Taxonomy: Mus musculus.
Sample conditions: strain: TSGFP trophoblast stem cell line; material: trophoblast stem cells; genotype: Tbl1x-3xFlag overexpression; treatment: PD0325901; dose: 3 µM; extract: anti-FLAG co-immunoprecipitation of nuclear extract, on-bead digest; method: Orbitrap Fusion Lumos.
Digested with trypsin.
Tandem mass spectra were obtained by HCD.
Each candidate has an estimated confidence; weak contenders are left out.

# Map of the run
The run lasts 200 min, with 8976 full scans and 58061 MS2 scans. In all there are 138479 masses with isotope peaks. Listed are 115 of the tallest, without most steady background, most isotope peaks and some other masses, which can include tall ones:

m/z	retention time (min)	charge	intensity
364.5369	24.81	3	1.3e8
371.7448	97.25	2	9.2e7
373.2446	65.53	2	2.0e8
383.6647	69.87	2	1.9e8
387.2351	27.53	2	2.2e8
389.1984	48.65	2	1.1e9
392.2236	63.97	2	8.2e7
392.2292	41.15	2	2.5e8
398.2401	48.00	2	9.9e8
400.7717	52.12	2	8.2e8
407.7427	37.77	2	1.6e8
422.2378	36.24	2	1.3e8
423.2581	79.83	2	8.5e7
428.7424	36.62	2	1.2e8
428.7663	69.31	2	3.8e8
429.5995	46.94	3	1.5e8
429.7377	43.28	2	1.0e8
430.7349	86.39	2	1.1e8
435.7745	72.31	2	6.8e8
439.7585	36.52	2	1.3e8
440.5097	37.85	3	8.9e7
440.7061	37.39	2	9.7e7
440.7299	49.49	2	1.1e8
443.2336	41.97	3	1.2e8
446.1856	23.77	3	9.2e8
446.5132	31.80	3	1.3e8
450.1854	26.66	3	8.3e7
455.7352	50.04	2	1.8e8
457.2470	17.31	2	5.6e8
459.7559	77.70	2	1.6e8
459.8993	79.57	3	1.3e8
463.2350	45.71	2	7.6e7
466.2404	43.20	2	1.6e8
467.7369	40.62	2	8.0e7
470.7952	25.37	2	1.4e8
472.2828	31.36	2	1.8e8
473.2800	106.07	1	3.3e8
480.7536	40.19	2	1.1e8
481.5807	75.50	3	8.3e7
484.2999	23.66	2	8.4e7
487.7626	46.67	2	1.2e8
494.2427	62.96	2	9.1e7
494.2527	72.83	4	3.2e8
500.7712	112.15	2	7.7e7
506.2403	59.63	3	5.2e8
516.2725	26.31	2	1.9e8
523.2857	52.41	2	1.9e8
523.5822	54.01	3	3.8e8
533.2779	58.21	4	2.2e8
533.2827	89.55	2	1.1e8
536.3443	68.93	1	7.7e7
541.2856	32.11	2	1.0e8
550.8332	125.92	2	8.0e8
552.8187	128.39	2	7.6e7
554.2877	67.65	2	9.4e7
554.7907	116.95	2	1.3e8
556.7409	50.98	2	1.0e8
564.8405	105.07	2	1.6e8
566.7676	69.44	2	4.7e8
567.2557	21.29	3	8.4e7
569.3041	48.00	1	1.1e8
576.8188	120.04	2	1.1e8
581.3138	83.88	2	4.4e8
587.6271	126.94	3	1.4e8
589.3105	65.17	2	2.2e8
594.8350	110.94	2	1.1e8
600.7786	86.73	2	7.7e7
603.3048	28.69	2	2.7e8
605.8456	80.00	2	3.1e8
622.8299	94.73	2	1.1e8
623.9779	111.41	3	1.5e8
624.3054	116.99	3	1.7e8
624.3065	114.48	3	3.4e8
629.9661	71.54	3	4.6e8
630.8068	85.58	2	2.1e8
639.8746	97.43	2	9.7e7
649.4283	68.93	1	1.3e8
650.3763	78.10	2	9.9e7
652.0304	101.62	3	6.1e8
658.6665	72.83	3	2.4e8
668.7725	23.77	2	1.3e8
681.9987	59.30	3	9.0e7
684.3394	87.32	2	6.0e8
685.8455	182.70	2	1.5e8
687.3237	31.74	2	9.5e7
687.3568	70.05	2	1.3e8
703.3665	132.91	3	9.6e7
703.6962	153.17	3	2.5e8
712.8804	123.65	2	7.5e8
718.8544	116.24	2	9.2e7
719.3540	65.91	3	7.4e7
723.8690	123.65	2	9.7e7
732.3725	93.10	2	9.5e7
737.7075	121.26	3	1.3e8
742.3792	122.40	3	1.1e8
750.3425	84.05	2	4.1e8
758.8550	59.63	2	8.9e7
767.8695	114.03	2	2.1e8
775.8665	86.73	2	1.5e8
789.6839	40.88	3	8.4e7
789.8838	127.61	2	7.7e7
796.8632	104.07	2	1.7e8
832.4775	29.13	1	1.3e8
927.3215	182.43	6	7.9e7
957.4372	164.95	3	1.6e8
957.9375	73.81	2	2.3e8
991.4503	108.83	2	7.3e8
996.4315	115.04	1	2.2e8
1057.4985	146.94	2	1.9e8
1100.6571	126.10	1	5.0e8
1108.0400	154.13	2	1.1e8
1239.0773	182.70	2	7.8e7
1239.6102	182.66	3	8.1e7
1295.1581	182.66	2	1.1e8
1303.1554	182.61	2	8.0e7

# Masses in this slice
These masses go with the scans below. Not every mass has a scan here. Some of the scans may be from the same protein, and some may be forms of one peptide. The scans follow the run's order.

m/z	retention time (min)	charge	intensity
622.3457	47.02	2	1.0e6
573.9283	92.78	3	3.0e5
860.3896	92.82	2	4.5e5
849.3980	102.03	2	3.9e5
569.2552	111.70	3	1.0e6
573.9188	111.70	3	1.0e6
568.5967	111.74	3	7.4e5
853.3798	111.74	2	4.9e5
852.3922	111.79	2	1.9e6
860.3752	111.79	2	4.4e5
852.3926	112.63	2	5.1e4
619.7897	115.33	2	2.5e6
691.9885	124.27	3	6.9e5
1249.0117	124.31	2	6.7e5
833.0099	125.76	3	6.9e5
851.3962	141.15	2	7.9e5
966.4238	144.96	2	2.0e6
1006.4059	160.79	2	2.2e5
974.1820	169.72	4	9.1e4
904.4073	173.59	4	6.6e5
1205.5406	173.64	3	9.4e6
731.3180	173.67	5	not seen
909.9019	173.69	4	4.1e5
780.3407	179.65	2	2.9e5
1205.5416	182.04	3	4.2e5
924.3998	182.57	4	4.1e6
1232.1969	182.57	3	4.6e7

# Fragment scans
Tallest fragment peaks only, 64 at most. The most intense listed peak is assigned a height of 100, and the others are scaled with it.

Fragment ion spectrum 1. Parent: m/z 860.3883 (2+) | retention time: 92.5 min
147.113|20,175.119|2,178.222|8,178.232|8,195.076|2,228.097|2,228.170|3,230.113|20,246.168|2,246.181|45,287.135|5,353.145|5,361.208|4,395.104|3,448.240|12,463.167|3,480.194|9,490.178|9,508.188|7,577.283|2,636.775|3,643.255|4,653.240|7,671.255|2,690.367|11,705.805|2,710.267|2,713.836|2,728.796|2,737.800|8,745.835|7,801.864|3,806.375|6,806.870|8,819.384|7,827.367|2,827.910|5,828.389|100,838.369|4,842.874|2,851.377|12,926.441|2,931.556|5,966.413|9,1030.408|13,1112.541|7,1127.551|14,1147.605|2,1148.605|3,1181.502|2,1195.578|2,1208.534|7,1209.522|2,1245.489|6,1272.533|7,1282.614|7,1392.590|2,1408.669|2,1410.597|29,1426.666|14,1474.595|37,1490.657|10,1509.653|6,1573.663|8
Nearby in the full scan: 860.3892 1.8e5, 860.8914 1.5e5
Annotated peaks: 147.113: y1 | 228.170: y2-H2O | 230.113: b2 | 246.181: y2 | 287.135: b3 | 361.208: y3 | 448.240: y4 | 577.283: y5 | 690.367: y6 | 713.836: y14-CH4SO²⁺ | 745.835: y14²⁺ | 827.367: y7 | 828.389: prec-CH4SO²⁺ | 851.377: prec-H2O²⁺ | 926.441: y8 | 966.413: b10-CH4SO | 1030.408: b10 | 1112.541: y10 | 1195.578: y11-CH4SO | 1208.534: b12-CH4SO | 1272.533: b12 | 1282.614: y12-CH4SO | 1410.597: b14-CH4SO | 1426.666: y14-CH4SO | 1474.595: b14 | 1490.657: y14 | 1573.663: b15
Assignment: TQGSSM(+15.99)SVVDLESDVK + a sodium ion in place of a proton (+21.982 Da) (site open) (90%)
Source protein: DNA topoisomerase 2-alpha (Top2a, Q01320)

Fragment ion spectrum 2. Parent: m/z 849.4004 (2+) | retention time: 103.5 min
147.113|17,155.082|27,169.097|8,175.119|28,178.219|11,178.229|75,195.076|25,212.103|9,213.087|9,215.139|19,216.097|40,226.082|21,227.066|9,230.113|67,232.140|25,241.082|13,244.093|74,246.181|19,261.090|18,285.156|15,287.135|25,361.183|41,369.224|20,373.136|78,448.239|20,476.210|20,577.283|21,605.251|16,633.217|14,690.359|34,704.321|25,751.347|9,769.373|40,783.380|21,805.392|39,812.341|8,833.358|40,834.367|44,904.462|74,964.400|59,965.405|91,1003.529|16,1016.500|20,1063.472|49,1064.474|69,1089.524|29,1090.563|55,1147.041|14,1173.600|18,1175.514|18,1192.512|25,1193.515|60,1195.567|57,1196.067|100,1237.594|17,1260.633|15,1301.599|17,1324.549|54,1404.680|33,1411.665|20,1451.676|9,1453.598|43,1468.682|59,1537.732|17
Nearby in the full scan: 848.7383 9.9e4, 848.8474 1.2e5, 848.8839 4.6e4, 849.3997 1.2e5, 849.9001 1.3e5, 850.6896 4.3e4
Compared with scan 1, the neutral mass is about 21.98 Da lighter. The peaks in common include scan 1's b2, b3, y1, y2, y4 and y5. Moved by the same mass: that scan's y7 to 805.392, y8 to 904.462, y10 to 1090.563, y14 to 1468.682.
Annotated peaks: 147.113: y1 | 212.103: b2-H2O | 213.087: b2-NH3 | 230.113: b2 | 246.181: y2 | 287.135: b3 | 448.239: y4 | 577.283: y5 | 805.392: y7 | 904.462: y8 | 1003.529: y9 | 1090.563: y10 | 1173.600: y11-CH4SO | 1237.594: y11 | 1260.633: y12-CH4SO | 1404.680: y14-CH4SO | 1411.665: y13 | 1468.682: y14
Assignment: TQGSSM(+15.99)SVVDLESDVK (99%)
Source protein: DNA topoisomerase 2-alpha (Top2a, Q01320)
Looks chimeric with: NEEMEVMEVEDEGR, 2+, precursor 848.34. Ions: 175.119: y1 | 232.140: y2 | 244.093: b2 | 361.183: y3 | 373.136: b3 | 476.210: y4 | 605.251: y5 | 633.217: b5 | 704.321: y6 | 833.358: y7 | 964.400: y8 | 1063.472: y9 | 1192.512: y10

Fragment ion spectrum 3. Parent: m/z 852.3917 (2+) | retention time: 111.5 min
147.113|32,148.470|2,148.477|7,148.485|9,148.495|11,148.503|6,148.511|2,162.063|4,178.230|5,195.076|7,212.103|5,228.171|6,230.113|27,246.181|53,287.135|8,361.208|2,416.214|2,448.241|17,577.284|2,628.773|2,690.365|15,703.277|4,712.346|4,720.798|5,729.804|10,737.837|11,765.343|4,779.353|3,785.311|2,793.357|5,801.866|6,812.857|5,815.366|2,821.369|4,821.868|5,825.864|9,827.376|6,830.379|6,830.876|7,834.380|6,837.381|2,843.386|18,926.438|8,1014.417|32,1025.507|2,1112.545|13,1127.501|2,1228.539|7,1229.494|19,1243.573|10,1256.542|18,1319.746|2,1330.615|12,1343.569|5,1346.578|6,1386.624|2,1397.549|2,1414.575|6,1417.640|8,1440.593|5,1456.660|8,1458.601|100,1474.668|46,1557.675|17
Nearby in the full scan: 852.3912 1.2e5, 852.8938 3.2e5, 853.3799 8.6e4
Compared with scan 1, this peptide measures about 15.99 Da lighter. Shared peaks include scan 1's y2, y3, y4, y5, y6, y7, y8 and y10. Moved by the same mass: that scan's b10 to 1014.417, b12 to 1256.542, b14 to 1458.601, b15 to 1557.675, y14 to 1474.668.
Annotated peaks: 147.113: y1 | 212.103: b2-H2O | 228.171: y2-H2O | 230.113: b2 | 246.181: y2 | 287.135: b3 | 361.208: y3 | 448.241: y4 | 577.284: y5 | 690.365: y6 | 737.837: y14²⁺ | 793.357: y15-NH3²⁺ | 801.866: y15²⁺ | 827.376: y7 | 843.386: prec-H2O²⁺ | 926.438: y8 | 1014.417: b10 | 1025.507: y9 | 1112.545: y10 | 1127.501: b11 | 1243.573: y11 | 1256.542: b12 | 1330.615: y12 | 1343.569: b13 | 1417.640: y13 | 1440.593: b14-H2O | 1456.660: y14-H2O | 1458.601: b14 | 1474.668: y14 | 1557.675: b15
Assignment: TQGSSMSVVDLESDVK + a sodium ion in place of a proton (+21.982 Da) (site open) (90%)
Source protein: DNA topoisomerase 2-alpha (Top2a, Q01320)

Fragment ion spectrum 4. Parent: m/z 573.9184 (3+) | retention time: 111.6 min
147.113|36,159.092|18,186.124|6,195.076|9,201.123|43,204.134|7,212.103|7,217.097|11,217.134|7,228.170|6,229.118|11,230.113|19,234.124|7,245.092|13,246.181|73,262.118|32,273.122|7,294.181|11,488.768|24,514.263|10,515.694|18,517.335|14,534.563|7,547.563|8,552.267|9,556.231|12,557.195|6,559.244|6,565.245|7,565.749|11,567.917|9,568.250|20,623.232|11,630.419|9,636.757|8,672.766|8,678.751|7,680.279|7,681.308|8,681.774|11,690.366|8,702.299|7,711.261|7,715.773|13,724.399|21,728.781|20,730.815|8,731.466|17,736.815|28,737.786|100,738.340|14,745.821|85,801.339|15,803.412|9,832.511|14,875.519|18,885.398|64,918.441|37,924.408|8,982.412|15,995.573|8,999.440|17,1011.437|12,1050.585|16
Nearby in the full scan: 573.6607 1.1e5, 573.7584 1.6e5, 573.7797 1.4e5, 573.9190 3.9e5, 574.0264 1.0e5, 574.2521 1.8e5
Annotated peaks: 147.113: y1 | 212.103: b2-H2O | 228.170: y2-H2O | 230.113: b2 | 246.181: y2 | 567.917: prec-H2O³⁺ | 690.366: y6 | 736.815: y14-H2O²⁺ | 745.821: y14²⁺ | 801.339: y15-NH3²⁺
Assignment: TQGSSMSVVDLESDVK + a calcium ion in place of two protons (+37.947 Da) (site open) (30%) / something unlisted (70%)
Source protein: DNA topoisomerase 2-alpha (Top2a, Q01320), if the peptide is right

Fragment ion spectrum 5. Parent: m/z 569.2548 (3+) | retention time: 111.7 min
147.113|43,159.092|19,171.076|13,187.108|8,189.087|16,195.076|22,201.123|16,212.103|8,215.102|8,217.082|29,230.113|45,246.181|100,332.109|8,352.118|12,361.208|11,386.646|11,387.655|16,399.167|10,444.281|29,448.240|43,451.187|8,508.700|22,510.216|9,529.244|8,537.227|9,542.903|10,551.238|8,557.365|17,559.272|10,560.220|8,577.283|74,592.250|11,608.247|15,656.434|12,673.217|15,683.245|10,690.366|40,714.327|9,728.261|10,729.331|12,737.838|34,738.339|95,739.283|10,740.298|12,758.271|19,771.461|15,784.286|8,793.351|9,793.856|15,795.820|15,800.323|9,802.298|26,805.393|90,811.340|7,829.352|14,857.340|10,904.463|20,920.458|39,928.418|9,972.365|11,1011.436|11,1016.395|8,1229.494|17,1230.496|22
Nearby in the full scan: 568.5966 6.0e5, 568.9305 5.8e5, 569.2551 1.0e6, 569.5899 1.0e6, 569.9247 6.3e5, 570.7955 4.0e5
Compared with scan 3, the neutral mass is about 1.97 Da heavier. Recurring here: scan 3's b2, y1, y2, y3, y4, y5 and y6. Shifted by that mass: scan 3's b10 to 1016.395, y7 to 829.352, y8 to 928.418.
Annotated peaks: 147.113: y1 | 212.103: b2-H2O | 230.113: b2 | 246.181: y2 | 332.109: int ESD | 361.208: y3 | 448.240: y4 | 559.272: y5-H2O | 577.283: y5 | 690.366: y6 | 793.856: y15-H2O²⁺ | 811.340: y7-H2O | 829.352: y7 | 928.418: y8 | 1016.395: b10
Assignment: TQGSSMSVVDLESDVK plus an aluminium ion in place of three protons (+23.958 Da), site not determined (90%)
Source protein: DNA topoisomerase 2-alpha (Top2a, Q01320)

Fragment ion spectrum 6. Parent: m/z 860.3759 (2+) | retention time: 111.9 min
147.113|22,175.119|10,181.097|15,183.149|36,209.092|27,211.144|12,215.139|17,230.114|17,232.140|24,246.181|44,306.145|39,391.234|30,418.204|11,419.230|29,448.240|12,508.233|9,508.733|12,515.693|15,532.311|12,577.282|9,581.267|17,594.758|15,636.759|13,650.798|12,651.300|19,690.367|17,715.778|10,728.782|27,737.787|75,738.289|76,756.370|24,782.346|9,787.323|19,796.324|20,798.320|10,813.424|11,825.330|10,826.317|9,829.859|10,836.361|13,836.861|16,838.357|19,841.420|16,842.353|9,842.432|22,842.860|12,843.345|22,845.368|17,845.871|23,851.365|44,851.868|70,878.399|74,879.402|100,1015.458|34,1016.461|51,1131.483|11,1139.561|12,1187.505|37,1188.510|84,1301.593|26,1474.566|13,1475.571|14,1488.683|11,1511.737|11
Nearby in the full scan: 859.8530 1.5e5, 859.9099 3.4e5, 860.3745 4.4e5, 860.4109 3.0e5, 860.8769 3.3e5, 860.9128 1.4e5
Annotated peaks: 147.113: y1 | 230.114: b2 | 246.181: y2 | 448.240: y4 | 577.282: y5 | 690.367: y6 | 825.330: y7-H2O | 826.317: y7-NH3 | 843.345: y7 | 851.365: prec-H2O²⁺ | 851.868: prec-NH3²⁺ | 1474.566: b14 | 1475.571: b14 iso1
Assignment: TQGSSMSVVDLESDVK and a calcium ion in place of two protons (+37.947 Da), position not fixed by the fragments (40%) / something unlisted (60%)
Source protein: DNA topoisomerase 2-alpha (Top2a, Q01320), if the peptide is right

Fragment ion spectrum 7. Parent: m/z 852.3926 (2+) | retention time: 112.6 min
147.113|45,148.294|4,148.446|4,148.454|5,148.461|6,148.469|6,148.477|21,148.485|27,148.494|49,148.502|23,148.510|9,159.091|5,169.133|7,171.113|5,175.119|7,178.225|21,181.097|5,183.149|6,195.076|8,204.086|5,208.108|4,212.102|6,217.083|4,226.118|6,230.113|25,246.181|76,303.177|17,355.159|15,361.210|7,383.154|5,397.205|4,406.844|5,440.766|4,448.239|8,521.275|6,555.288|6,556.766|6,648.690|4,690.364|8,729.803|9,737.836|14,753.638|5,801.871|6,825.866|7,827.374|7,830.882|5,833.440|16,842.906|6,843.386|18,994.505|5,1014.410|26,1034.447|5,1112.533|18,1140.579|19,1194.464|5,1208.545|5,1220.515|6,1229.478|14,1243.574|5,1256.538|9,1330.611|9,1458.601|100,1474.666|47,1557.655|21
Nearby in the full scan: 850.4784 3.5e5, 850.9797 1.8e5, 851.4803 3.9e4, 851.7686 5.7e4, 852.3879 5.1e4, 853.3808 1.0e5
Same precursor as scan 3. Shared peaks include scan 3's y6, y7, y10, y11, y12, y14, y14²⁺ and y15²⁺.
Annotated peaks: 147.113: y1 | 212.102: b2-H2O | 217.083: int ES | 230.113: b2 | 246.181: y2 | 361.210: y3 | 448.239: y4 | 556.766: y10²⁺ | 690.364: y6 | 737.836: y14²⁺ | 801.871: y15²⁺ | 827.374: y7 | 843.386: prec-H2O²⁺ | 1014.410: b10 | 1112.533: y10 | 1243.574: y11 | 1256.538: b12 | 1330.611: y12 | 1458.601: b14 | 1474.666: y14 | 1557.655: b15
Assignment: TQGSSMSVVDLESDVK with a sodium ion in place of a proton (+21.982 Da); the site is not settled (90%)
Source protein: DNA topoisomerase 2-alpha (Top2a, Q01320)

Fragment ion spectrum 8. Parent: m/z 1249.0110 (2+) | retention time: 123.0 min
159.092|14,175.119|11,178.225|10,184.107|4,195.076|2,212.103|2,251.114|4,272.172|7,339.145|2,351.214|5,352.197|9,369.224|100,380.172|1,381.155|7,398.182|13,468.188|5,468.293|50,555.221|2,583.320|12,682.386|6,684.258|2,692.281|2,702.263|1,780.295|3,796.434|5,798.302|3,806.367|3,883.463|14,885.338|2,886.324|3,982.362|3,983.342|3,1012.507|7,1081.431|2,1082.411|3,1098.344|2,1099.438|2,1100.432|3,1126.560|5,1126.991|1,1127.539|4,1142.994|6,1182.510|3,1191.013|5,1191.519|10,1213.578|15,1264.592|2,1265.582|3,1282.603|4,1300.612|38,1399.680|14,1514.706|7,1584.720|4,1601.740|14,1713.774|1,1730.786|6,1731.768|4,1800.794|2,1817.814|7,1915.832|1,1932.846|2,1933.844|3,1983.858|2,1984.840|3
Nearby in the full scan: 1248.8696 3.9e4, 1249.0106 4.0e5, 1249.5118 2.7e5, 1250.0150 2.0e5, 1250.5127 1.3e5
Annotated peaks: 159.092: immonium W | 175.119: y1 | 184.107: a2 | 195.076: b2-NH3 | 212.103: b2 | 272.172: y2 | 351.214: y3-H2O | 352.197: y3-NH3 | 369.224: y3 | 380.172: b3-H2O | 381.155: b3-NH3 | 398.182: b3 | 468.293: y4 | 583.320: y5 | 682.386: y6 | 796.434: y7 | 798.302: b7-H3PO4 | 883.463: y8 | 885.338: b8-H3PO4 | 1012.507: y9 | 1098.344: b9 | 1099.438: b10-H3PO4 | 1142.994: y21-H3PO4²⁺ | 1213.578: y11 | 1282.603: y12-H2O | 1300.612: y12 | 1399.680: y13 | 1514.706: y14 | 1584.720: y15-NH3 | 1601.740: y15 | 1730.786: y16 | 1800.794: y17-NH3 | 1817.814: y17 | 1932.846: y18 | 1933.844: y18 iso1
Assignment: NPWS(+79.97)DSESDVSSNESNVDVPPR (95%)
Source protein: DNA topoisomerase 2-alpha (Top2a, Q01320)

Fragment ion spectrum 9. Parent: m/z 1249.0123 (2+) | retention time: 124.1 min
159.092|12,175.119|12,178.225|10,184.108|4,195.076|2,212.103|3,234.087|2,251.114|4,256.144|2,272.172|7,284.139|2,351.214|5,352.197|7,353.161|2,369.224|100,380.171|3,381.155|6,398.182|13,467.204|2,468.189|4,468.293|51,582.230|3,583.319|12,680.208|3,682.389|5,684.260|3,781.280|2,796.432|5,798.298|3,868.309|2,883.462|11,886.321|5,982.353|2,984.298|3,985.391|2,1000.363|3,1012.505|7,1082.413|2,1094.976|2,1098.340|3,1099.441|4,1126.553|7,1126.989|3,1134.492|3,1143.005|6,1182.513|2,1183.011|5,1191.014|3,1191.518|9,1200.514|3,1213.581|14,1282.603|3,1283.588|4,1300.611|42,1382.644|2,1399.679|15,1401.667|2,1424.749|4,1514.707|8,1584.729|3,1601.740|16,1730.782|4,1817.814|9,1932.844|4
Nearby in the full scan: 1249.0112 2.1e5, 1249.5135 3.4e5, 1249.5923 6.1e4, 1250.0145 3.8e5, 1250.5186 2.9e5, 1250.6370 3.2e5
The same precursor as scan 8. The peaks in common include scan 8's y11, y12, y13, y14, y15, y16, y17 and y18.
Annotated peaks: 159.092: immonium W | 175.119: y1 | 184.108: a2 | 195.076: b2-NH3 | 212.103: b2 | 256.144: int PW-CO | 272.172: y2 | 284.139: int PW | 351.214: y3-H2O | 352.197: y3-NH3 | 369.224: y3 | 380.171: b3-H2O | 381.155: b3-NH3 | 398.182: b3 | 467.204: b4-H3PO4 | 468.293: y4 | 582.230: b5-H3PO4 | 583.319: y5 | 680.208: b5 | 682.389: y6 | 796.432: y7 | 798.298: b7-H3PO4 | 883.462: y8 | 1000.363: b9-H3PO4 | 1012.505: y9 | 1098.340: b9 | 1099.441: b10-H3PO4 | 1126.553: y10 | 1143.005: y21-H3PO4²⁺ | 1213.581: y11 | 1282.603: y12-H2O | 1283.588: y12-NH3 | 1300.611: y12 | 1382.644: y13-NH3 | 1399.679: y13 | 1514.707: y14 | 1601.740: y15 | 1730.782: y16 | 1817.814: y17 | 1932.844: y18
Assignment: NPWS(+79.97)DSESDVSSNESNVDVPPR (98%)
Source protein: DNA topoisomerase 2-alpha (Top2a, Q01320)

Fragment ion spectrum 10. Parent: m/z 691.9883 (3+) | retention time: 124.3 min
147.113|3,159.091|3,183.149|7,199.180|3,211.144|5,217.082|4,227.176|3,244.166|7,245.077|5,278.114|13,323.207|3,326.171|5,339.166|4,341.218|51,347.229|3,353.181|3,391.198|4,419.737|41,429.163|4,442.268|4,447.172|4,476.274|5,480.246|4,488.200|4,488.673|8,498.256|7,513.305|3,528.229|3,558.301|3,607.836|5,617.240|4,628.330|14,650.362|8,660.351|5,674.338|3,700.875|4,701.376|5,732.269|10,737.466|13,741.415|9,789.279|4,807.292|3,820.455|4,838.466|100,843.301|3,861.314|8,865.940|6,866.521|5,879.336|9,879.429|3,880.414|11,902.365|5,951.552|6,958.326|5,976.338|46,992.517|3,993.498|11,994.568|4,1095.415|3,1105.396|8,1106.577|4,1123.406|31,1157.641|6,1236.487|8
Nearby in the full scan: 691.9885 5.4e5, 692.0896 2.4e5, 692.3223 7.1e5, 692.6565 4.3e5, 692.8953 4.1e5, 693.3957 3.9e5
Annotated peaks: 147.113: y1 | 183.149: int LP-CO | 211.144: int LP | 217.082: a2 | 244.166: y2 | 245.077: b2 | 323.207: y3-H2O | 326.171: int PLD | 341.218: y3 | 419.737: y8²⁺ | 442.268: y4 | 476.274: y9²⁺ | 488.200: b4 | 488.673: b8²⁺ | 498.256: int PLDAT | 513.305: y5 | 617.240: b5 | 628.330: y6 | 732.269: b6 | 741.415: y7 | 820.455: y8-H2O | 838.466: y8 | 843.301: b7-H2O | 861.314: b7 | 951.552: y9 | 958.326: b8-H2O | 976.338: b8 | 1095.415: a9 | 1105.396: b9-H2O | 1123.406: b9 | 1236.487: b10
Assignment: DEKDEDEDFLPLDATPPK (99%)
Source protein: DNA topoisomerase 2-alpha (Top2a, Q01320)

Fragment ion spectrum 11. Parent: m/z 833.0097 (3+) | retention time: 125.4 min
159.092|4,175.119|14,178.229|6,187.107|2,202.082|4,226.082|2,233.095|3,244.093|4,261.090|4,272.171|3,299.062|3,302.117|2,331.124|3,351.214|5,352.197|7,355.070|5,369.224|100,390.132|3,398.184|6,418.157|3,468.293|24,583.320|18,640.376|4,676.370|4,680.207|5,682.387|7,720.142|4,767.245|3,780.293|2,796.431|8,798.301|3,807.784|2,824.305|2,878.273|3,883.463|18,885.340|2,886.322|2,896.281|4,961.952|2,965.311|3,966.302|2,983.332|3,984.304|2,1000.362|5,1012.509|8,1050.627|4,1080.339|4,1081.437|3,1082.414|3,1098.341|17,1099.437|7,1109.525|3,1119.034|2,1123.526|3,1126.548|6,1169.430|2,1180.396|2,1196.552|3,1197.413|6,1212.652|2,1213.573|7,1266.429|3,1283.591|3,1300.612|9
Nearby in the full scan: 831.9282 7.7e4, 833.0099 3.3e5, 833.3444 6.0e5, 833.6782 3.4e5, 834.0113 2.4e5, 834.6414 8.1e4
The same neutral mass as scan 8, in a different charge state, but 2 min later. The peaks in common include scan 8's y4, y5, y6, y7, y8, y9, y11 and y12.
Annotated peaks: 159.092: immonium W | 175.119: y1 | 187.107: int VS | 202.082: int SN | 226.082: int NE-H2O | 244.093: int NE | 272.171: y2 | 331.124: int SNE | 351.214: y3-H2O | 352.197: y3-NH3 | 369.224: y3 | 398.184: b3 | 418.157: int SSNE | 468.293: y4 | 583.320: y5 | 680.207: b5 | 682.387: y6 | 767.245: b6 | 796.431: y7 | 798.301: b7-H3PO4 | 878.273: b7-H2O | 883.463: y8 | 885.340: b8-H3PO4 | 896.281: b7 | 965.311: b8-H2O | 1000.362: b9-H3PO4 | 1012.509: y9 | 1080.339: b9-H2O | 1098.341: b9 | 1099.437: b10-H3PO4 | 1109.525: y10-NH3 | 1126.548: y10 | 1196.552: y11-NH3 | 1197.413: b10 | 1213.573: y11 | 1266.429: b11-H2O | 1283.591: y12-NH3 | 1300.612: y12
Assignment: NPWS(+79.97)DSESDVSSNESNVDVPPR (90%) / NPWSDS(+79.97)ESDVSSNESNVDVPPR (5%)
The peaks do not settle the modification site.
Source protein: DNA topoisomerase 2-alpha (Top2a, Q01320)

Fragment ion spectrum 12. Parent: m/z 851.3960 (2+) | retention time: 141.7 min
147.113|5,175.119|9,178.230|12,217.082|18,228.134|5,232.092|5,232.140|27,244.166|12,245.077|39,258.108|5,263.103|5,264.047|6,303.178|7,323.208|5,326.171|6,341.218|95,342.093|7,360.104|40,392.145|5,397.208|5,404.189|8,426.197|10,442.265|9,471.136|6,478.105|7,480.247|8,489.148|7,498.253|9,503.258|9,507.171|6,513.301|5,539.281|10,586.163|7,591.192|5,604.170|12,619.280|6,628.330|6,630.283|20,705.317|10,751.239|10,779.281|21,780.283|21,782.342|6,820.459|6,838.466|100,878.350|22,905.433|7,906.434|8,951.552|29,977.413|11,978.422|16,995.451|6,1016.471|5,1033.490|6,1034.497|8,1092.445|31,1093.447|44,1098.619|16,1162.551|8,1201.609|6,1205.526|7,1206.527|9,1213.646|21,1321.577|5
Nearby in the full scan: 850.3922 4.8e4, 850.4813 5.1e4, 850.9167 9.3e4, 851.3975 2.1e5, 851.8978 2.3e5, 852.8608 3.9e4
Against scan 10, the neutral mass is about 372.17 Da lighter. The peaks in common include that scan's y1, y2, y3, y4, y5, y6, y8 and y9. Moved by the same mass: that scan's b6 to 360.104 (b3 here), b7 to 489.148 (b4 here), b8 to 604.170 (b5 here), b9 to 751.239 (b6 here).
Annotated peaks: 147.113: y1 | 217.082: a2 | 244.166: y2 | 245.077: b2 | 263.103: int DF | 323.208: y3-H2O | 326.171: int PLD | 341.218: y3 | 342.093: b3-H2O | 360.104: b3 | 392.145: int EDF | 397.208: int PLDA | 442.265: y4 | 471.136: b4-H2O | 489.148: b4 | 498.253: int PLDAT | 507.171: int DEDF | 513.301: y5 | 586.163: b5-H2O | 604.170: b5 | 628.330: y6 | 751.239: b6 | 820.459: y8-H2O | 838.466: y8 | 951.552: y9 | 1098.619: y10 | 1213.646: y11
Assignment: DEDEDFLPLDATPPK (99%)
Source protein: DNA topoisomerase 2-alpha (Top2a, Q01320)

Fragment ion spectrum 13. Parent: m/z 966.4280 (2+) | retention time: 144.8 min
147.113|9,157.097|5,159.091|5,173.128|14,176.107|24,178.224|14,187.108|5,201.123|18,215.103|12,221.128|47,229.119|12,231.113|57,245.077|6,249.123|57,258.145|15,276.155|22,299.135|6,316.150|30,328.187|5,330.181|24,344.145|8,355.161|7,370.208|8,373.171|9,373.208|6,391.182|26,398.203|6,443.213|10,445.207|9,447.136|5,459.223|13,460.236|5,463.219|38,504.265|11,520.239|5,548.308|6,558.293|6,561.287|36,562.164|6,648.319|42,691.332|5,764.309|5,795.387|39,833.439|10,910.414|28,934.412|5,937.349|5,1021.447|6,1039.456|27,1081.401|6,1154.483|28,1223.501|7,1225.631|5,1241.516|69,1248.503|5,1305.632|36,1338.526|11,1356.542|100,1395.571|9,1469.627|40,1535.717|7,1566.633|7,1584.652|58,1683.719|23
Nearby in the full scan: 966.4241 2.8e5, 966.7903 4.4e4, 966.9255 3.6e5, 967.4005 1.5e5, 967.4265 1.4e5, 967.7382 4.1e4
Annotated peaks: 147.113: y1 | 173.128: int TV-CO | 187.108: int VD-CO | 201.123: int TV | 215.103: int VD | 221.128: a2 | 229.119: int DL | 231.113: b2-H2O | 245.077: int DE | 249.123: b2 | 258.145: y2-H2O | 276.155: y2 | 316.150: int TVD | 328.187: int VDL | 330.181: b3-H2O | 344.145: int DLD | 373.171: y3-H2O | 391.182: y3 | 443.213: int VDLD | 445.207: b4-H2O | 447.136: int DSDE | 463.219: b4 | 504.265: y4 | 558.293: b5-H2O | 561.287: y5 | 648.319: y6 | 691.332: b6 | 795.387: y7 | 910.414: y8 | 1021.447: y9-H2O | 1039.456: y9 | 1154.483: y10 | 1223.501: y11-H2O | 1241.516: y11 | 1338.526: y12-H2O | 1356.542: y12 | 1469.627: y13 | 1566.633: y14-H2O | 1584.652: y14 | 1683.719: y15
Assignment: FTVDLDSDEDFSGLDEK (99%)
Source protein: DNA topoisomerase 2-alpha (Top2a, Q01320)

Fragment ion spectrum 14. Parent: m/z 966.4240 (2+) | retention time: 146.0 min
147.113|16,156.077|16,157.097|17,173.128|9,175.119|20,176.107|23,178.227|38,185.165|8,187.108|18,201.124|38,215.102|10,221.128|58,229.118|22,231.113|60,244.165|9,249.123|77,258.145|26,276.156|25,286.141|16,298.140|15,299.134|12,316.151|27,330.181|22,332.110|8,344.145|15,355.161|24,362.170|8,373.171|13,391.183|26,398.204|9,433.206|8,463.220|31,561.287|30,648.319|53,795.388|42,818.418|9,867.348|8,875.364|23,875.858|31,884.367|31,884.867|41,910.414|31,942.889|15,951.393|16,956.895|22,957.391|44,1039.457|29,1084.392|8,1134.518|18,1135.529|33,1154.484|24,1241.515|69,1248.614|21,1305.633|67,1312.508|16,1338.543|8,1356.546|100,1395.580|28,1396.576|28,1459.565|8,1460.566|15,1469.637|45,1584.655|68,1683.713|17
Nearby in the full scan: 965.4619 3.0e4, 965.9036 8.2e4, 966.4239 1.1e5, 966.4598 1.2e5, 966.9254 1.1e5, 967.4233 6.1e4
Same precursor as scan 13. Recurring here: scan 13's y8, y9, y10, y11, y12, y13, y14 and y15.
Annotated peaks: 147.113: y1 | 173.128: int TV-CO | 187.108: int VD-CO | 201.124: int TV | 215.102: int VD | 221.128: a2 | 229.118: int DL | 231.113: b2-H2O | 249.123: b2 | 258.145: y2-H2O | 276.156: y2 | 286.141: int GLD | 298.140: int TVD-H2O | 316.151: int TVD | 330.181: b3-H2O | 332.110: int SDE | 344.145: int DLD | 373.171: y3-H2O | 391.183: y3 | 463.220: b4 | 561.287: y5 | 648.319: y6 | 795.388: y7 | 910.414: y8 | 1039.457: y9 | 1154.484: y10 | 1241.515: y11 | 1338.543: y12-H2O | 1356.546: y12 | 1469.637: y13 | 1584.655: y14 | 1683.713: y15
Assignment: FTVDLDSDEDFSGLDEK (99%)
Source protein: DNA topoisomerase 2-alpha (Top2a, Q01320)

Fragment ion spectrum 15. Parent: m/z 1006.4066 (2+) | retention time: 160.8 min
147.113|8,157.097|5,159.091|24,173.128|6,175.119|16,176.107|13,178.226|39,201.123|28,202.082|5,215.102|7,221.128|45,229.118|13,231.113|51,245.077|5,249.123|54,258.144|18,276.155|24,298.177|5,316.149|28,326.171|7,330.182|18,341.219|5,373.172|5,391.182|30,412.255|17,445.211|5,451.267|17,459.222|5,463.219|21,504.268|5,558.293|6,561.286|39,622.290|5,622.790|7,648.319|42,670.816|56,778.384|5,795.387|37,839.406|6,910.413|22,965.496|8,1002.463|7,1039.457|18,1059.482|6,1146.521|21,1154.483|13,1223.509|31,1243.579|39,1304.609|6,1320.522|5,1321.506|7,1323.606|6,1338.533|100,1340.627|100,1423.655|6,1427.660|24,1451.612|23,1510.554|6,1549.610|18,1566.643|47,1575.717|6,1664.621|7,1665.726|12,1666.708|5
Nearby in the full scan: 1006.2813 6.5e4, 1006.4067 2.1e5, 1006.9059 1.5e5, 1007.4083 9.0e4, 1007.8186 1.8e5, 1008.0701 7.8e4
Relative to scan 13, the neutral mass is about 79.96 Da heavier. Recurring here: scan 13's y3, y4, y5, y6, y7, y8, y9 and y10. Shifted by that mass: that scan's y14 to 1664.621.
Annotated peaks: 147.113: y1 | 173.128: int TV-CO | 201.123: int TV | 215.102: int VD | 221.128: a2 | 229.118: int DL | 231.113: b2-H2O | 245.077: int DE | 249.123: b2 | 258.144: y2-H2O | 276.155: y2 | 316.149: int TVD | 330.182: b3-H2O | 373.172: y3-H2O | 391.182: y3 | 445.211: b4-H2O | 463.219: b4 | 504.268: y4 | 558.293: b5-H2O | 561.286: y5 | 648.319: y6 | 795.387: y7 | 910.413: y8 | 1039.457: y9 | 1154.483: y10 | 1223.509: y11-H3PO4 | 1338.533: y12-H3PO4 | 1451.612: y13-H3PO4 | 1566.643: y14-H3PO4 | 1664.621: y14 | 1665.726: y15-H3PO4
Assignment: FTVDLDS(+79.97)DEDFSGLDEK (99%)
Source protein: DNA topoisomerase 2-alpha (Top2a, Q01320)

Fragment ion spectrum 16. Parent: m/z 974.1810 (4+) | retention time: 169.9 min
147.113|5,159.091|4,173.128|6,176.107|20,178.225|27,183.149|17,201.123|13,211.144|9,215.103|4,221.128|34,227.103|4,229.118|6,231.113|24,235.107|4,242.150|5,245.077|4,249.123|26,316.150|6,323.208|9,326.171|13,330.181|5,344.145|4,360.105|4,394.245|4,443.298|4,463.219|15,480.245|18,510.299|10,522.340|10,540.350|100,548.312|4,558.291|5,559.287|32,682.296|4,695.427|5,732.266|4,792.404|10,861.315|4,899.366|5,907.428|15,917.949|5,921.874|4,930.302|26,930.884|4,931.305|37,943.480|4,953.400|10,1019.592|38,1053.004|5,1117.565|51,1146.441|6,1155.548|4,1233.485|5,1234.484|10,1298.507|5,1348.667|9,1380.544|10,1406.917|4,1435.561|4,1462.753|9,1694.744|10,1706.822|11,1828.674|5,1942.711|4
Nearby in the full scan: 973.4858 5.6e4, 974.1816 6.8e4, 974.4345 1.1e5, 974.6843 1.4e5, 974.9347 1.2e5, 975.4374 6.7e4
Against scan 15, this peptide measures about 1881.90 Da heavier. Recurring here: scan 15's b2, b4 and y1.
Annotated peaks: 147.113: y1 | 183.149: int LP-CO | 201.123: y2-NH3 | 211.144: int LP | 215.103: int VD | 221.128: a2 | 229.118: int DL | 231.113: b2-H2O | 235.107: int FS | 245.077: int DE | 249.123: b2 | 316.150: int TVD | 323.208: int PPK | 326.171: int PLD | 330.181: b3-H2O | 344.145: int DLD | 360.105: int DED | 394.245: int PPKA | 443.298: y4 | 463.219: b4 | 510.299: y10-H3PO4²⁺ | 540.350: y5 | 558.291: b5-H2O | 559.287: y10²⁺ | 792.404: y7 | 907.428: y8 | 1019.592: y10-H3PO4 | 1117.565: y10
Assignment: FTVDLDSDEDFSGLDEKDEDEDFLPLDAT(+79.97)PPKAK (60%) / something unlisted (40%)
Source protein: DNA topoisomerase 2-alpha (Top2a, Q01320), if the peptide is right

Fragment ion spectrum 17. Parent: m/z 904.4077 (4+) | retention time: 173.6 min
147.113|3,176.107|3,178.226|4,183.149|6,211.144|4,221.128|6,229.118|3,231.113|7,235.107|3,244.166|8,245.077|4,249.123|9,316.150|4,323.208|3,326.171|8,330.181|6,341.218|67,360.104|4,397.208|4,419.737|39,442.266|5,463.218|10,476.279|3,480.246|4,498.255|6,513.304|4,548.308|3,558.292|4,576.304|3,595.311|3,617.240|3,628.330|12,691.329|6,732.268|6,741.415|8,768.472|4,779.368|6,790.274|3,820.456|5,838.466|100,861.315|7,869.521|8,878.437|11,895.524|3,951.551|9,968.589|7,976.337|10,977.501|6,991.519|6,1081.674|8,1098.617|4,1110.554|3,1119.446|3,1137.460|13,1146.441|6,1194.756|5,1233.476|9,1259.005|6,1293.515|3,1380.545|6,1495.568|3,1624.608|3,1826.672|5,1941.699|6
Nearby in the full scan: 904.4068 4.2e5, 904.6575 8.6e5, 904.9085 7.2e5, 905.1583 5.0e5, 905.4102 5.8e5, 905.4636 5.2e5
Relative to scan 10, this peptide measures about 1540.66 Da heavier. Recurring here: scan 10's y4, y5, y6, y7, y8, y8²⁺, y9 and y9²⁺. Moved by the same mass, divided by the ion's charge: scan 10's b8²⁺ to 1259.005 (b22²⁺ here).
Annotated peaks: 147.113: y1 | 183.149: int LP-CO | 211.144: int LP | 221.128: a2 | 229.118: int DL | 231.113: b2-H2O | 235.107: int FS | 244.166: y2 | 245.077: int DE | 249.123: b2 | 316.150: int TVD | 323.208: y3-H2O | 326.171: int PLD | 330.181: b3-H2O | 341.218: y3 | 360.104: int DED | 397.208: int PLDA | 419.737: y8²⁺ | 442.266: y4 | 463.218: b4 | 476.279: y9²⁺ | 498.255: int PLDAT | 513.304: y5 | 548.308: a5 | 558.292: b5-H2O | 576.304: b5 | 595.311: int PLDATP | 628.330: y6 | 691.329: b6 | 741.415: y7 | 820.456: y8-H2O | 838.466: y8 | 951.551: y9 | 1098.617: y10 | 1119.446: b10-H2O | 1137.460: b10 | 1259.005: b22²⁺
Assignment: FTVDLDSDEDFSGLDEKDEDEDFLPLDATPPK (90%)
Source protein: DNA topoisomerase 2-alpha (Top2a, Q01320)
Looks chimeric with: QLDSGLLLVTGPLVINR, 2+, precursor 904.54. Ions: 768.472: y7 | 869.521: y8 | 968.589: y9 | 1081.674: y10 | 1194.756: y11

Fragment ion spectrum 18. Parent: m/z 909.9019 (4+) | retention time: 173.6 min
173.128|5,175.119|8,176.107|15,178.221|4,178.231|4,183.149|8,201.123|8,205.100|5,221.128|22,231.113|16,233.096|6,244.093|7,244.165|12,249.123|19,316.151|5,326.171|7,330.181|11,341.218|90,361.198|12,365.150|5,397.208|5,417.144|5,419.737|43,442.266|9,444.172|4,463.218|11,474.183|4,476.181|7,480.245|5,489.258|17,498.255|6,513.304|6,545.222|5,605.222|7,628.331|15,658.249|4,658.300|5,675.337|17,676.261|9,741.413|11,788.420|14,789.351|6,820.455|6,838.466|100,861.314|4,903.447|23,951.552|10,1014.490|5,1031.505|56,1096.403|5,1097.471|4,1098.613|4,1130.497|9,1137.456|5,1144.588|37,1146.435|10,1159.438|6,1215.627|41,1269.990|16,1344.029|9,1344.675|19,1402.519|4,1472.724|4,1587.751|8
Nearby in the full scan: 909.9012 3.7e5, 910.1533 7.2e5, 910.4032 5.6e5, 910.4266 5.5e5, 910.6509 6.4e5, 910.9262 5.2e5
Annotated peaks: 173.128: int TV-CO | 201.123: int TV | 221.128: a2 | 231.113: b2-H2O | 244.165: y2 | 249.123: b2 | 316.151: int TVD | 326.171: int PLD | 330.181: b3-H2O | 341.218: y3 | 397.208: int PLDA | 419.737: y8²⁺ | 442.266: y4 | 463.218: b4 | 498.255: int PLDAT | 513.304: y5 | 628.331: y6 | 741.413: y7 | 820.455: y8-H2O | 838.466: y8 | 951.552: y9 | 1098.613: y10 | 1137.456: b10 | 1269.990: b22²⁺
Assignment: FTVDLDSDEDFSGLDEKDEDEDFLPLDATPPK with a sodium ion in place of a proton (+21.982 Da) (unlocalised) (40%) / something unlisted (60%)
Source protein: DNA topoisomerase 2-alpha (Top2a, Q01320), if the peptide is right

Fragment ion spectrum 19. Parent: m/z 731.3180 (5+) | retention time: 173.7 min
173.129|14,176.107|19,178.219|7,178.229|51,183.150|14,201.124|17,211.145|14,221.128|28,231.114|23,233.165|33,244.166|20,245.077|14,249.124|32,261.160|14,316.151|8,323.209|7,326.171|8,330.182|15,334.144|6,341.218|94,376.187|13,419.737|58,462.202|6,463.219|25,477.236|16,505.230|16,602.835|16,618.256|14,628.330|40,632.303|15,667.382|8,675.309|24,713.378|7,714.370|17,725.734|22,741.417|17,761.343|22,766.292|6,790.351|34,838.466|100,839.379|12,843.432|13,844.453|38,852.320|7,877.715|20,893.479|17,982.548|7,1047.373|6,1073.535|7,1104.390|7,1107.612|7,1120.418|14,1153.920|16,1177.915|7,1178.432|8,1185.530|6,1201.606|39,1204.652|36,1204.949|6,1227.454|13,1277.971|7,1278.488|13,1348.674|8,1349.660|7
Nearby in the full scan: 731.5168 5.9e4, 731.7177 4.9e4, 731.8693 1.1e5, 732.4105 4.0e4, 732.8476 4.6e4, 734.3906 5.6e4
Annotated peaks: 173.129: int TV-CO | 183.150: int LP-CO | 201.124: int TV | 211.145: int LP | 221.128: a2 | 231.114: b2-H2O | 233.165: int FL-CO | 244.166: y2 | 245.077: int DE | 249.124: b2 | 261.160: int FL | 316.151: int TVD | 323.209: y3-H2O | 326.171: int PLD | 330.182: b3-H2O | 341.218: y3 | 376.187: int DFL | 419.737: y8²⁺ | 463.219: b4 | 505.230: int EDFL | 628.330: y6 | 741.417: y7 | 761.343: y20³⁺ | 790.351: y21³⁺ | 838.466: y8 | 839.379: y22³⁺ | 877.715: y23³⁺ | 1277.971: b22²⁺
Assignment: FTVDLDSDEDFSGLDEKDEDEDFLPLDATPPK and a potassium ion in place of a proton (+37.956 Da), position not fixed by the fragments (40%) / something unlisted (60%)
Source protein: DNA topoisomerase 2-alpha (Top2a, Q01320), if the peptide is right

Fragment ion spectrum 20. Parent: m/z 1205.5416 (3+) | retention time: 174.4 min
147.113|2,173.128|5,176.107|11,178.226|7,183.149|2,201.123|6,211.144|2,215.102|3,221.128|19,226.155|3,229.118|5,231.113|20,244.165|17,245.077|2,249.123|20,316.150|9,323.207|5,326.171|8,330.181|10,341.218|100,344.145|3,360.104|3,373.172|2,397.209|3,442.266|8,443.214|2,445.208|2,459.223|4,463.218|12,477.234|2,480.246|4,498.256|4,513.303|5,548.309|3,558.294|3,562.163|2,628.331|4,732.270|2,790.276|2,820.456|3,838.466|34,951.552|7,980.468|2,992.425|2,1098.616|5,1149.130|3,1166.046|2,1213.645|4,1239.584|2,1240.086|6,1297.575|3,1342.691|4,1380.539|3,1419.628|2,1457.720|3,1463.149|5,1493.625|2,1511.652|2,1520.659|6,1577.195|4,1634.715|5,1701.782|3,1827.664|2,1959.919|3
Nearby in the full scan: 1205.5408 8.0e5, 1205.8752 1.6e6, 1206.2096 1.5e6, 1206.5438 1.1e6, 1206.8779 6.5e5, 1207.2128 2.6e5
The same neutral mass as scan 17, at another charge. The peaks in common include scan 17's y2, y3, y4, y5, y6, y8, y9 and y10.
Annotated peaks: 147.113: y1 | 173.128: int TV-CO | 183.149: int LP-CO | 201.123: int TV | 211.144: int LP | 215.102: int VD | 221.128: a2 | 226.155: y2-H2O | 229.118: int DL | 231.113: b2-H2O | 244.165: y2 | 245.077: int DE | 249.123: b2 | 316.150: int TVD | 323.207: y3-H2O | 326.171: int PLD | 330.181: b3-H2O | 341.218: y3 | 344.145: int DLD | 360.104: int DED | 373.172: int DEK | 397.209: int PLDA | 442.266: y4 | 443.214: int VDLD | 445.208: b4-H2O | 463.218: b4 | 498.256: int PLDAT | 513.303: y5 | 558.294: b5-H2O | 628.331: y6 | 820.456: y8-H2O | 838.466: y8 | 951.552: y9 | 1098.616: y10 | 1166.046: y21²⁺ | 1213.645: y11 | 1239.584: y22²⁺ | 1240.086: y22²⁺ iso1 | 1342.691: y12 | 1457.720: y13 | 1511.652: y27-NH3²⁺ | 1701.782: y15
Assignment: FTVDLDSDEDFSGLDEKDEDEDFLPLDATPPK (99%)
Source protein: DNA topoisomerase 2-alpha (Top2a, Q01320)

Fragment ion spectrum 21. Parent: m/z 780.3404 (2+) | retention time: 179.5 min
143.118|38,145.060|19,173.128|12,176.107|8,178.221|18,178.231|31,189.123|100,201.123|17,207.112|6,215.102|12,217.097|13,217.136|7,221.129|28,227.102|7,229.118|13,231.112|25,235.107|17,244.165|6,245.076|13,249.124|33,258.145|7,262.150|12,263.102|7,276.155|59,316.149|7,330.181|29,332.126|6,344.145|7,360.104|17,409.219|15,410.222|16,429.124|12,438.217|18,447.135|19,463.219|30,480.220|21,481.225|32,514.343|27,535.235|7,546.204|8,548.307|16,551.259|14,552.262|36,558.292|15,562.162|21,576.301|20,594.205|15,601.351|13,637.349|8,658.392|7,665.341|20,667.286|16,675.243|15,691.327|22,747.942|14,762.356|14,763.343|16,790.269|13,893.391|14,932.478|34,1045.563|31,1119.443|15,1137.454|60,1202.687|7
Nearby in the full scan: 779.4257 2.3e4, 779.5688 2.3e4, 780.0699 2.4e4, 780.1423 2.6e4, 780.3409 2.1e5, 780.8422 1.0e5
Relative to scan 14, the neutral mass is about 372.17 Da lighter. Shared peaks include that scan's b2 and b4. Moved by the same mass: scan 14's y5 to 189.123 (y2 here), y6 to 276.155 (y3 here), y9 to 667.286 (y6 here).
Annotated peaks: 189.123: y2 | 221.129: a2 | 231.112: b2-H2O | 249.124: b2 | 258.145: y3-H2O | 276.155: y3 | 316.149: int TVD | 330.181: b3-H2O | 344.145: int DLD | 360.104: int DED | 447.135: int DSDE | 463.219: b4 | 548.307: a5 | 558.292: b5-H2O | 576.301: b5 | 667.286: y6 | 691.327: b6 | 893.391: b8 | 1119.443: b10-H2O | 1137.454: b10
Assignment: FTVDLDSDEDFSGL (99%)
Source protein: DNA topoisomerase 2-alpha (Top2a, Q01320)

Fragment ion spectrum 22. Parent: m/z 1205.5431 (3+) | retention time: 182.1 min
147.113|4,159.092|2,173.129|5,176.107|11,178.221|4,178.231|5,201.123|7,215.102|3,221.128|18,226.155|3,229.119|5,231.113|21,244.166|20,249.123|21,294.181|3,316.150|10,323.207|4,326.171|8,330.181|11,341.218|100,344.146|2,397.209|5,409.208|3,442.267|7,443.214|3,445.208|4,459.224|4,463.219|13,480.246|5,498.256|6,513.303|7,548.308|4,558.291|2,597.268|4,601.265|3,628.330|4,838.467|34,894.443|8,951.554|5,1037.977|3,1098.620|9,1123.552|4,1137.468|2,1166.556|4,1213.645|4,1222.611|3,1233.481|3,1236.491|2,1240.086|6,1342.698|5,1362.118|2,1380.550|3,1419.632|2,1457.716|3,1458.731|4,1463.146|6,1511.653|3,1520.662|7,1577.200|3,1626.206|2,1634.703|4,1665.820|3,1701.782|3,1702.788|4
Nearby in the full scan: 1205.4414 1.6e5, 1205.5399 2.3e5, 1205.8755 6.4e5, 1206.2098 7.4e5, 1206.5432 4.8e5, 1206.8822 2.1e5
Same precursor as scan 20, but 8 min later. The peaks in common include that scan's y6, y8, y9, y10, y11, y12, y13 and y15.
Annotated peaks: 147.113: y1 | 173.129: int TV-CO | 201.123: int TV | 215.102: int VD | 221.128: a2 | 226.155: y2-H2O | 229.119: int DL | 231.113: b2-H2O | 244.166: y2 | 249.123: b2 | 316.150: int TVD | 323.207: y3-H2O | 326.171: int PLD | 330.181: b3-H2O | 341.218: y3 | 344.146: int DLD | 397.209: int PLDA | 442.267: y4 | 443.214: int VDLD | 445.208: b4-H2O | 463.219: b4 | 498.256: int PLDAT | 513.303: y5 | 558.291: b5-H2O | 628.330: y6 | 838.467: y8 | 951.554: y9 | 1098.620: y10 | 1137.468: b10 | 1213.645: y11 | 1342.698: y12 | 1457.716: y13 | 1458.731: y13 iso1 | 1511.653: y27-NH3²⁺ | 1701.782: y15 | 1702.788: y15 iso1
Assignment: FTVDLDSDEDFSGLDEKDEDEDFLPLDATPPK (99%)
Source protein: DNA topoisomerase 2-alpha (Top2a, Q01320)

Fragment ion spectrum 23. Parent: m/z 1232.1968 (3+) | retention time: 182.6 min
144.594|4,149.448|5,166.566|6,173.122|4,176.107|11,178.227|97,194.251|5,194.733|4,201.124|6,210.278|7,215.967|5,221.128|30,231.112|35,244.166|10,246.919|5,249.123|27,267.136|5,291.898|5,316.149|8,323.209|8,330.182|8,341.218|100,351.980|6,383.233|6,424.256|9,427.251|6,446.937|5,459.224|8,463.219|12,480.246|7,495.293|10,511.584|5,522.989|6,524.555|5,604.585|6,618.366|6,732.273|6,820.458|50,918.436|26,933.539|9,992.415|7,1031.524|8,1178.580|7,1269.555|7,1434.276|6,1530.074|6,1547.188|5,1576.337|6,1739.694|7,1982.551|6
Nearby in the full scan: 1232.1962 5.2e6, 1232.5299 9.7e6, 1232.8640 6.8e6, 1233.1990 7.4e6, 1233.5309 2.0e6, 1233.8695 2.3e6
Relative to scan 22, the neutral mass is about 79.96 Da heavier. Recurring here: scan 22's b2, b4, y2 and y3. Shifted by that mass: that scan's y8 to 918.436, y9 to 1031.524, y10 to 1178.580.
Annotated peaks: 201.124: int TV | 221.128: a2 | 231.112: b2-H2O | 244.166: y2 | 249.123: b2 | 316.149: int TVD | 323.209: y3-H2O | 330.182: b3-H2O | 341.218: y3 | 424.256: y4-H3PO4 | 463.219: b4 | 495.293: y5-H3PO4 | 820.458: y8-H3PO4 | 918.436: y8 | 933.539: y9-H3PO4 | 1031.524: y9 | 1178.580: y10
Assignment: FTVDLDSDEDFSGLDEKDEDEDFLPLDAT(+79.97)PPK (90%)
Source protein: DNA topoisomerase 2-alpha (Top2a, Q01320)

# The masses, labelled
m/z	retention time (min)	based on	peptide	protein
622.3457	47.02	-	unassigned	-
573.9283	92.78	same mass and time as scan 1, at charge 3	TQGSSM(+15.99)SVVDLESDVK with a sodium ion in place of a proton (+21.982 Da) (unlocalised)	Top2a
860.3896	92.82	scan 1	TQGSSM(+15.99)SVVDLESDVK + a sodium ion in place of a proton (+21.982 Da) (site open)	Top2a
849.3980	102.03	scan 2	TQGSSM(+15.99)SVVDLESDVK	Top2a
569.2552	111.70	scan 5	TQGSSMSVVDLESDVK and an aluminium ion in place of three protons (+23.958 Da), position not fixed by the fragments	Top2a
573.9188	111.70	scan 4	TQGSSMSVVDLESDVK with a calcium ion in place of two protons (+37.947 Da); the site is not settled (only a guess)	Top2a, if the peptide is right
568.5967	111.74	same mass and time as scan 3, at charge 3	TQGSSMSVVDLESDVK with a sodium ion in place of a proton (+21.982 Da); the site is not settled	Top2a
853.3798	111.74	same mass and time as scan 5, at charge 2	TQGSSMSVVDLESDVK plus an aluminium ion in place of three protons (+23.958 Da), site not determined	Top2a
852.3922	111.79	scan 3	TQGSSMSVVDLESDVK with a sodium ion in place of a proton (+21.982 Da); the site is not settled	Top2a
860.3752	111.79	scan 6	TQGSSMSVVDLESDVK plus a calcium ion in place of two protons (+37.947 Da), site not determined (only a guess)	Top2a, if the peptide is right
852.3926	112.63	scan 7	TQGSSMSVVDLESDVK, carrying a sodium ion in place of a proton (+21.982 Da) at an undetermined site	Top2a
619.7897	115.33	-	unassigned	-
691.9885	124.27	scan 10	DEKDEDEDFLPLDATPPK	Top2a
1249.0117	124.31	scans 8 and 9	NPWS(+79.97)DSESDVSSNESNVDVPPR	Top2a
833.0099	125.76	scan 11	NPWS(+79.97)DSESDVSSNESNVDVPPR (site uncertain)	Top2a
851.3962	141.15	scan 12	DEDEDFLPLDATPPK	Top2a
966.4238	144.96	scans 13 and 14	FTVDLDSDEDFSGLDEK	Top2a
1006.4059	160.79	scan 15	FTVDLDS(+79.97)DEDFSGLDEK	Top2a
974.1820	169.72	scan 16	FTVDLDSDEDFSGLDEKDEDEDFLPLDAT(+79.97)PPKAK (uncertain)	Top2a, if the peptide is right
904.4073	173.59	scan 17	FTVDLDSDEDFSGLDEKDEDEDFLPLDATPPK	Top2a
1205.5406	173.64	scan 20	FTVDLDSDEDFSGLDEKDEDEDFLPLDATPPK	Top2a
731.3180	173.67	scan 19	FTVDLDSDEDFSGLDEKDEDEDFLPLDATPPK with a potassium ion in place of a proton (+37.956 Da); the site is not settled (only a guess)	Top2a, if the peptide is right
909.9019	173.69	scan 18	FTVDLDSDEDFSGLDEKDEDEDFLPLDATPPK with a sodium ion in place of a proton (+21.982 Da) (unlocalised) (only a guess)	Top2a, if the peptide is right
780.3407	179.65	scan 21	FTVDLDSDEDFSGL	Top2a
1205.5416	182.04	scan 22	FTVDLDSDEDFSGLDEKDEDEDFLPLDATPPK	Top2a
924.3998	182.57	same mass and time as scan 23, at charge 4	FTVDLDSDEDFSGLDEKDEDEDFLPLDAT(+79.97)PPK	Top2a
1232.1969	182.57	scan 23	FTVDLDSDEDFSGLDEKDEDEDFLPLDAT(+79.97)PPK	Top2a

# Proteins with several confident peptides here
- Scans 1, 2, 3, 5, 7, 8, 9, 10, 11, 12, 13, 14, 15, 17, 20, 21, 22 and 23: 7 peptides of DNA topoisomerase 2-alpha (Top2a, Q01320). These scans cover residues 1288-1309, 1322-1353 and 1367-1382 of its 1528 residues. Scans 4, 6, 16, 18 and 19 may belong here too.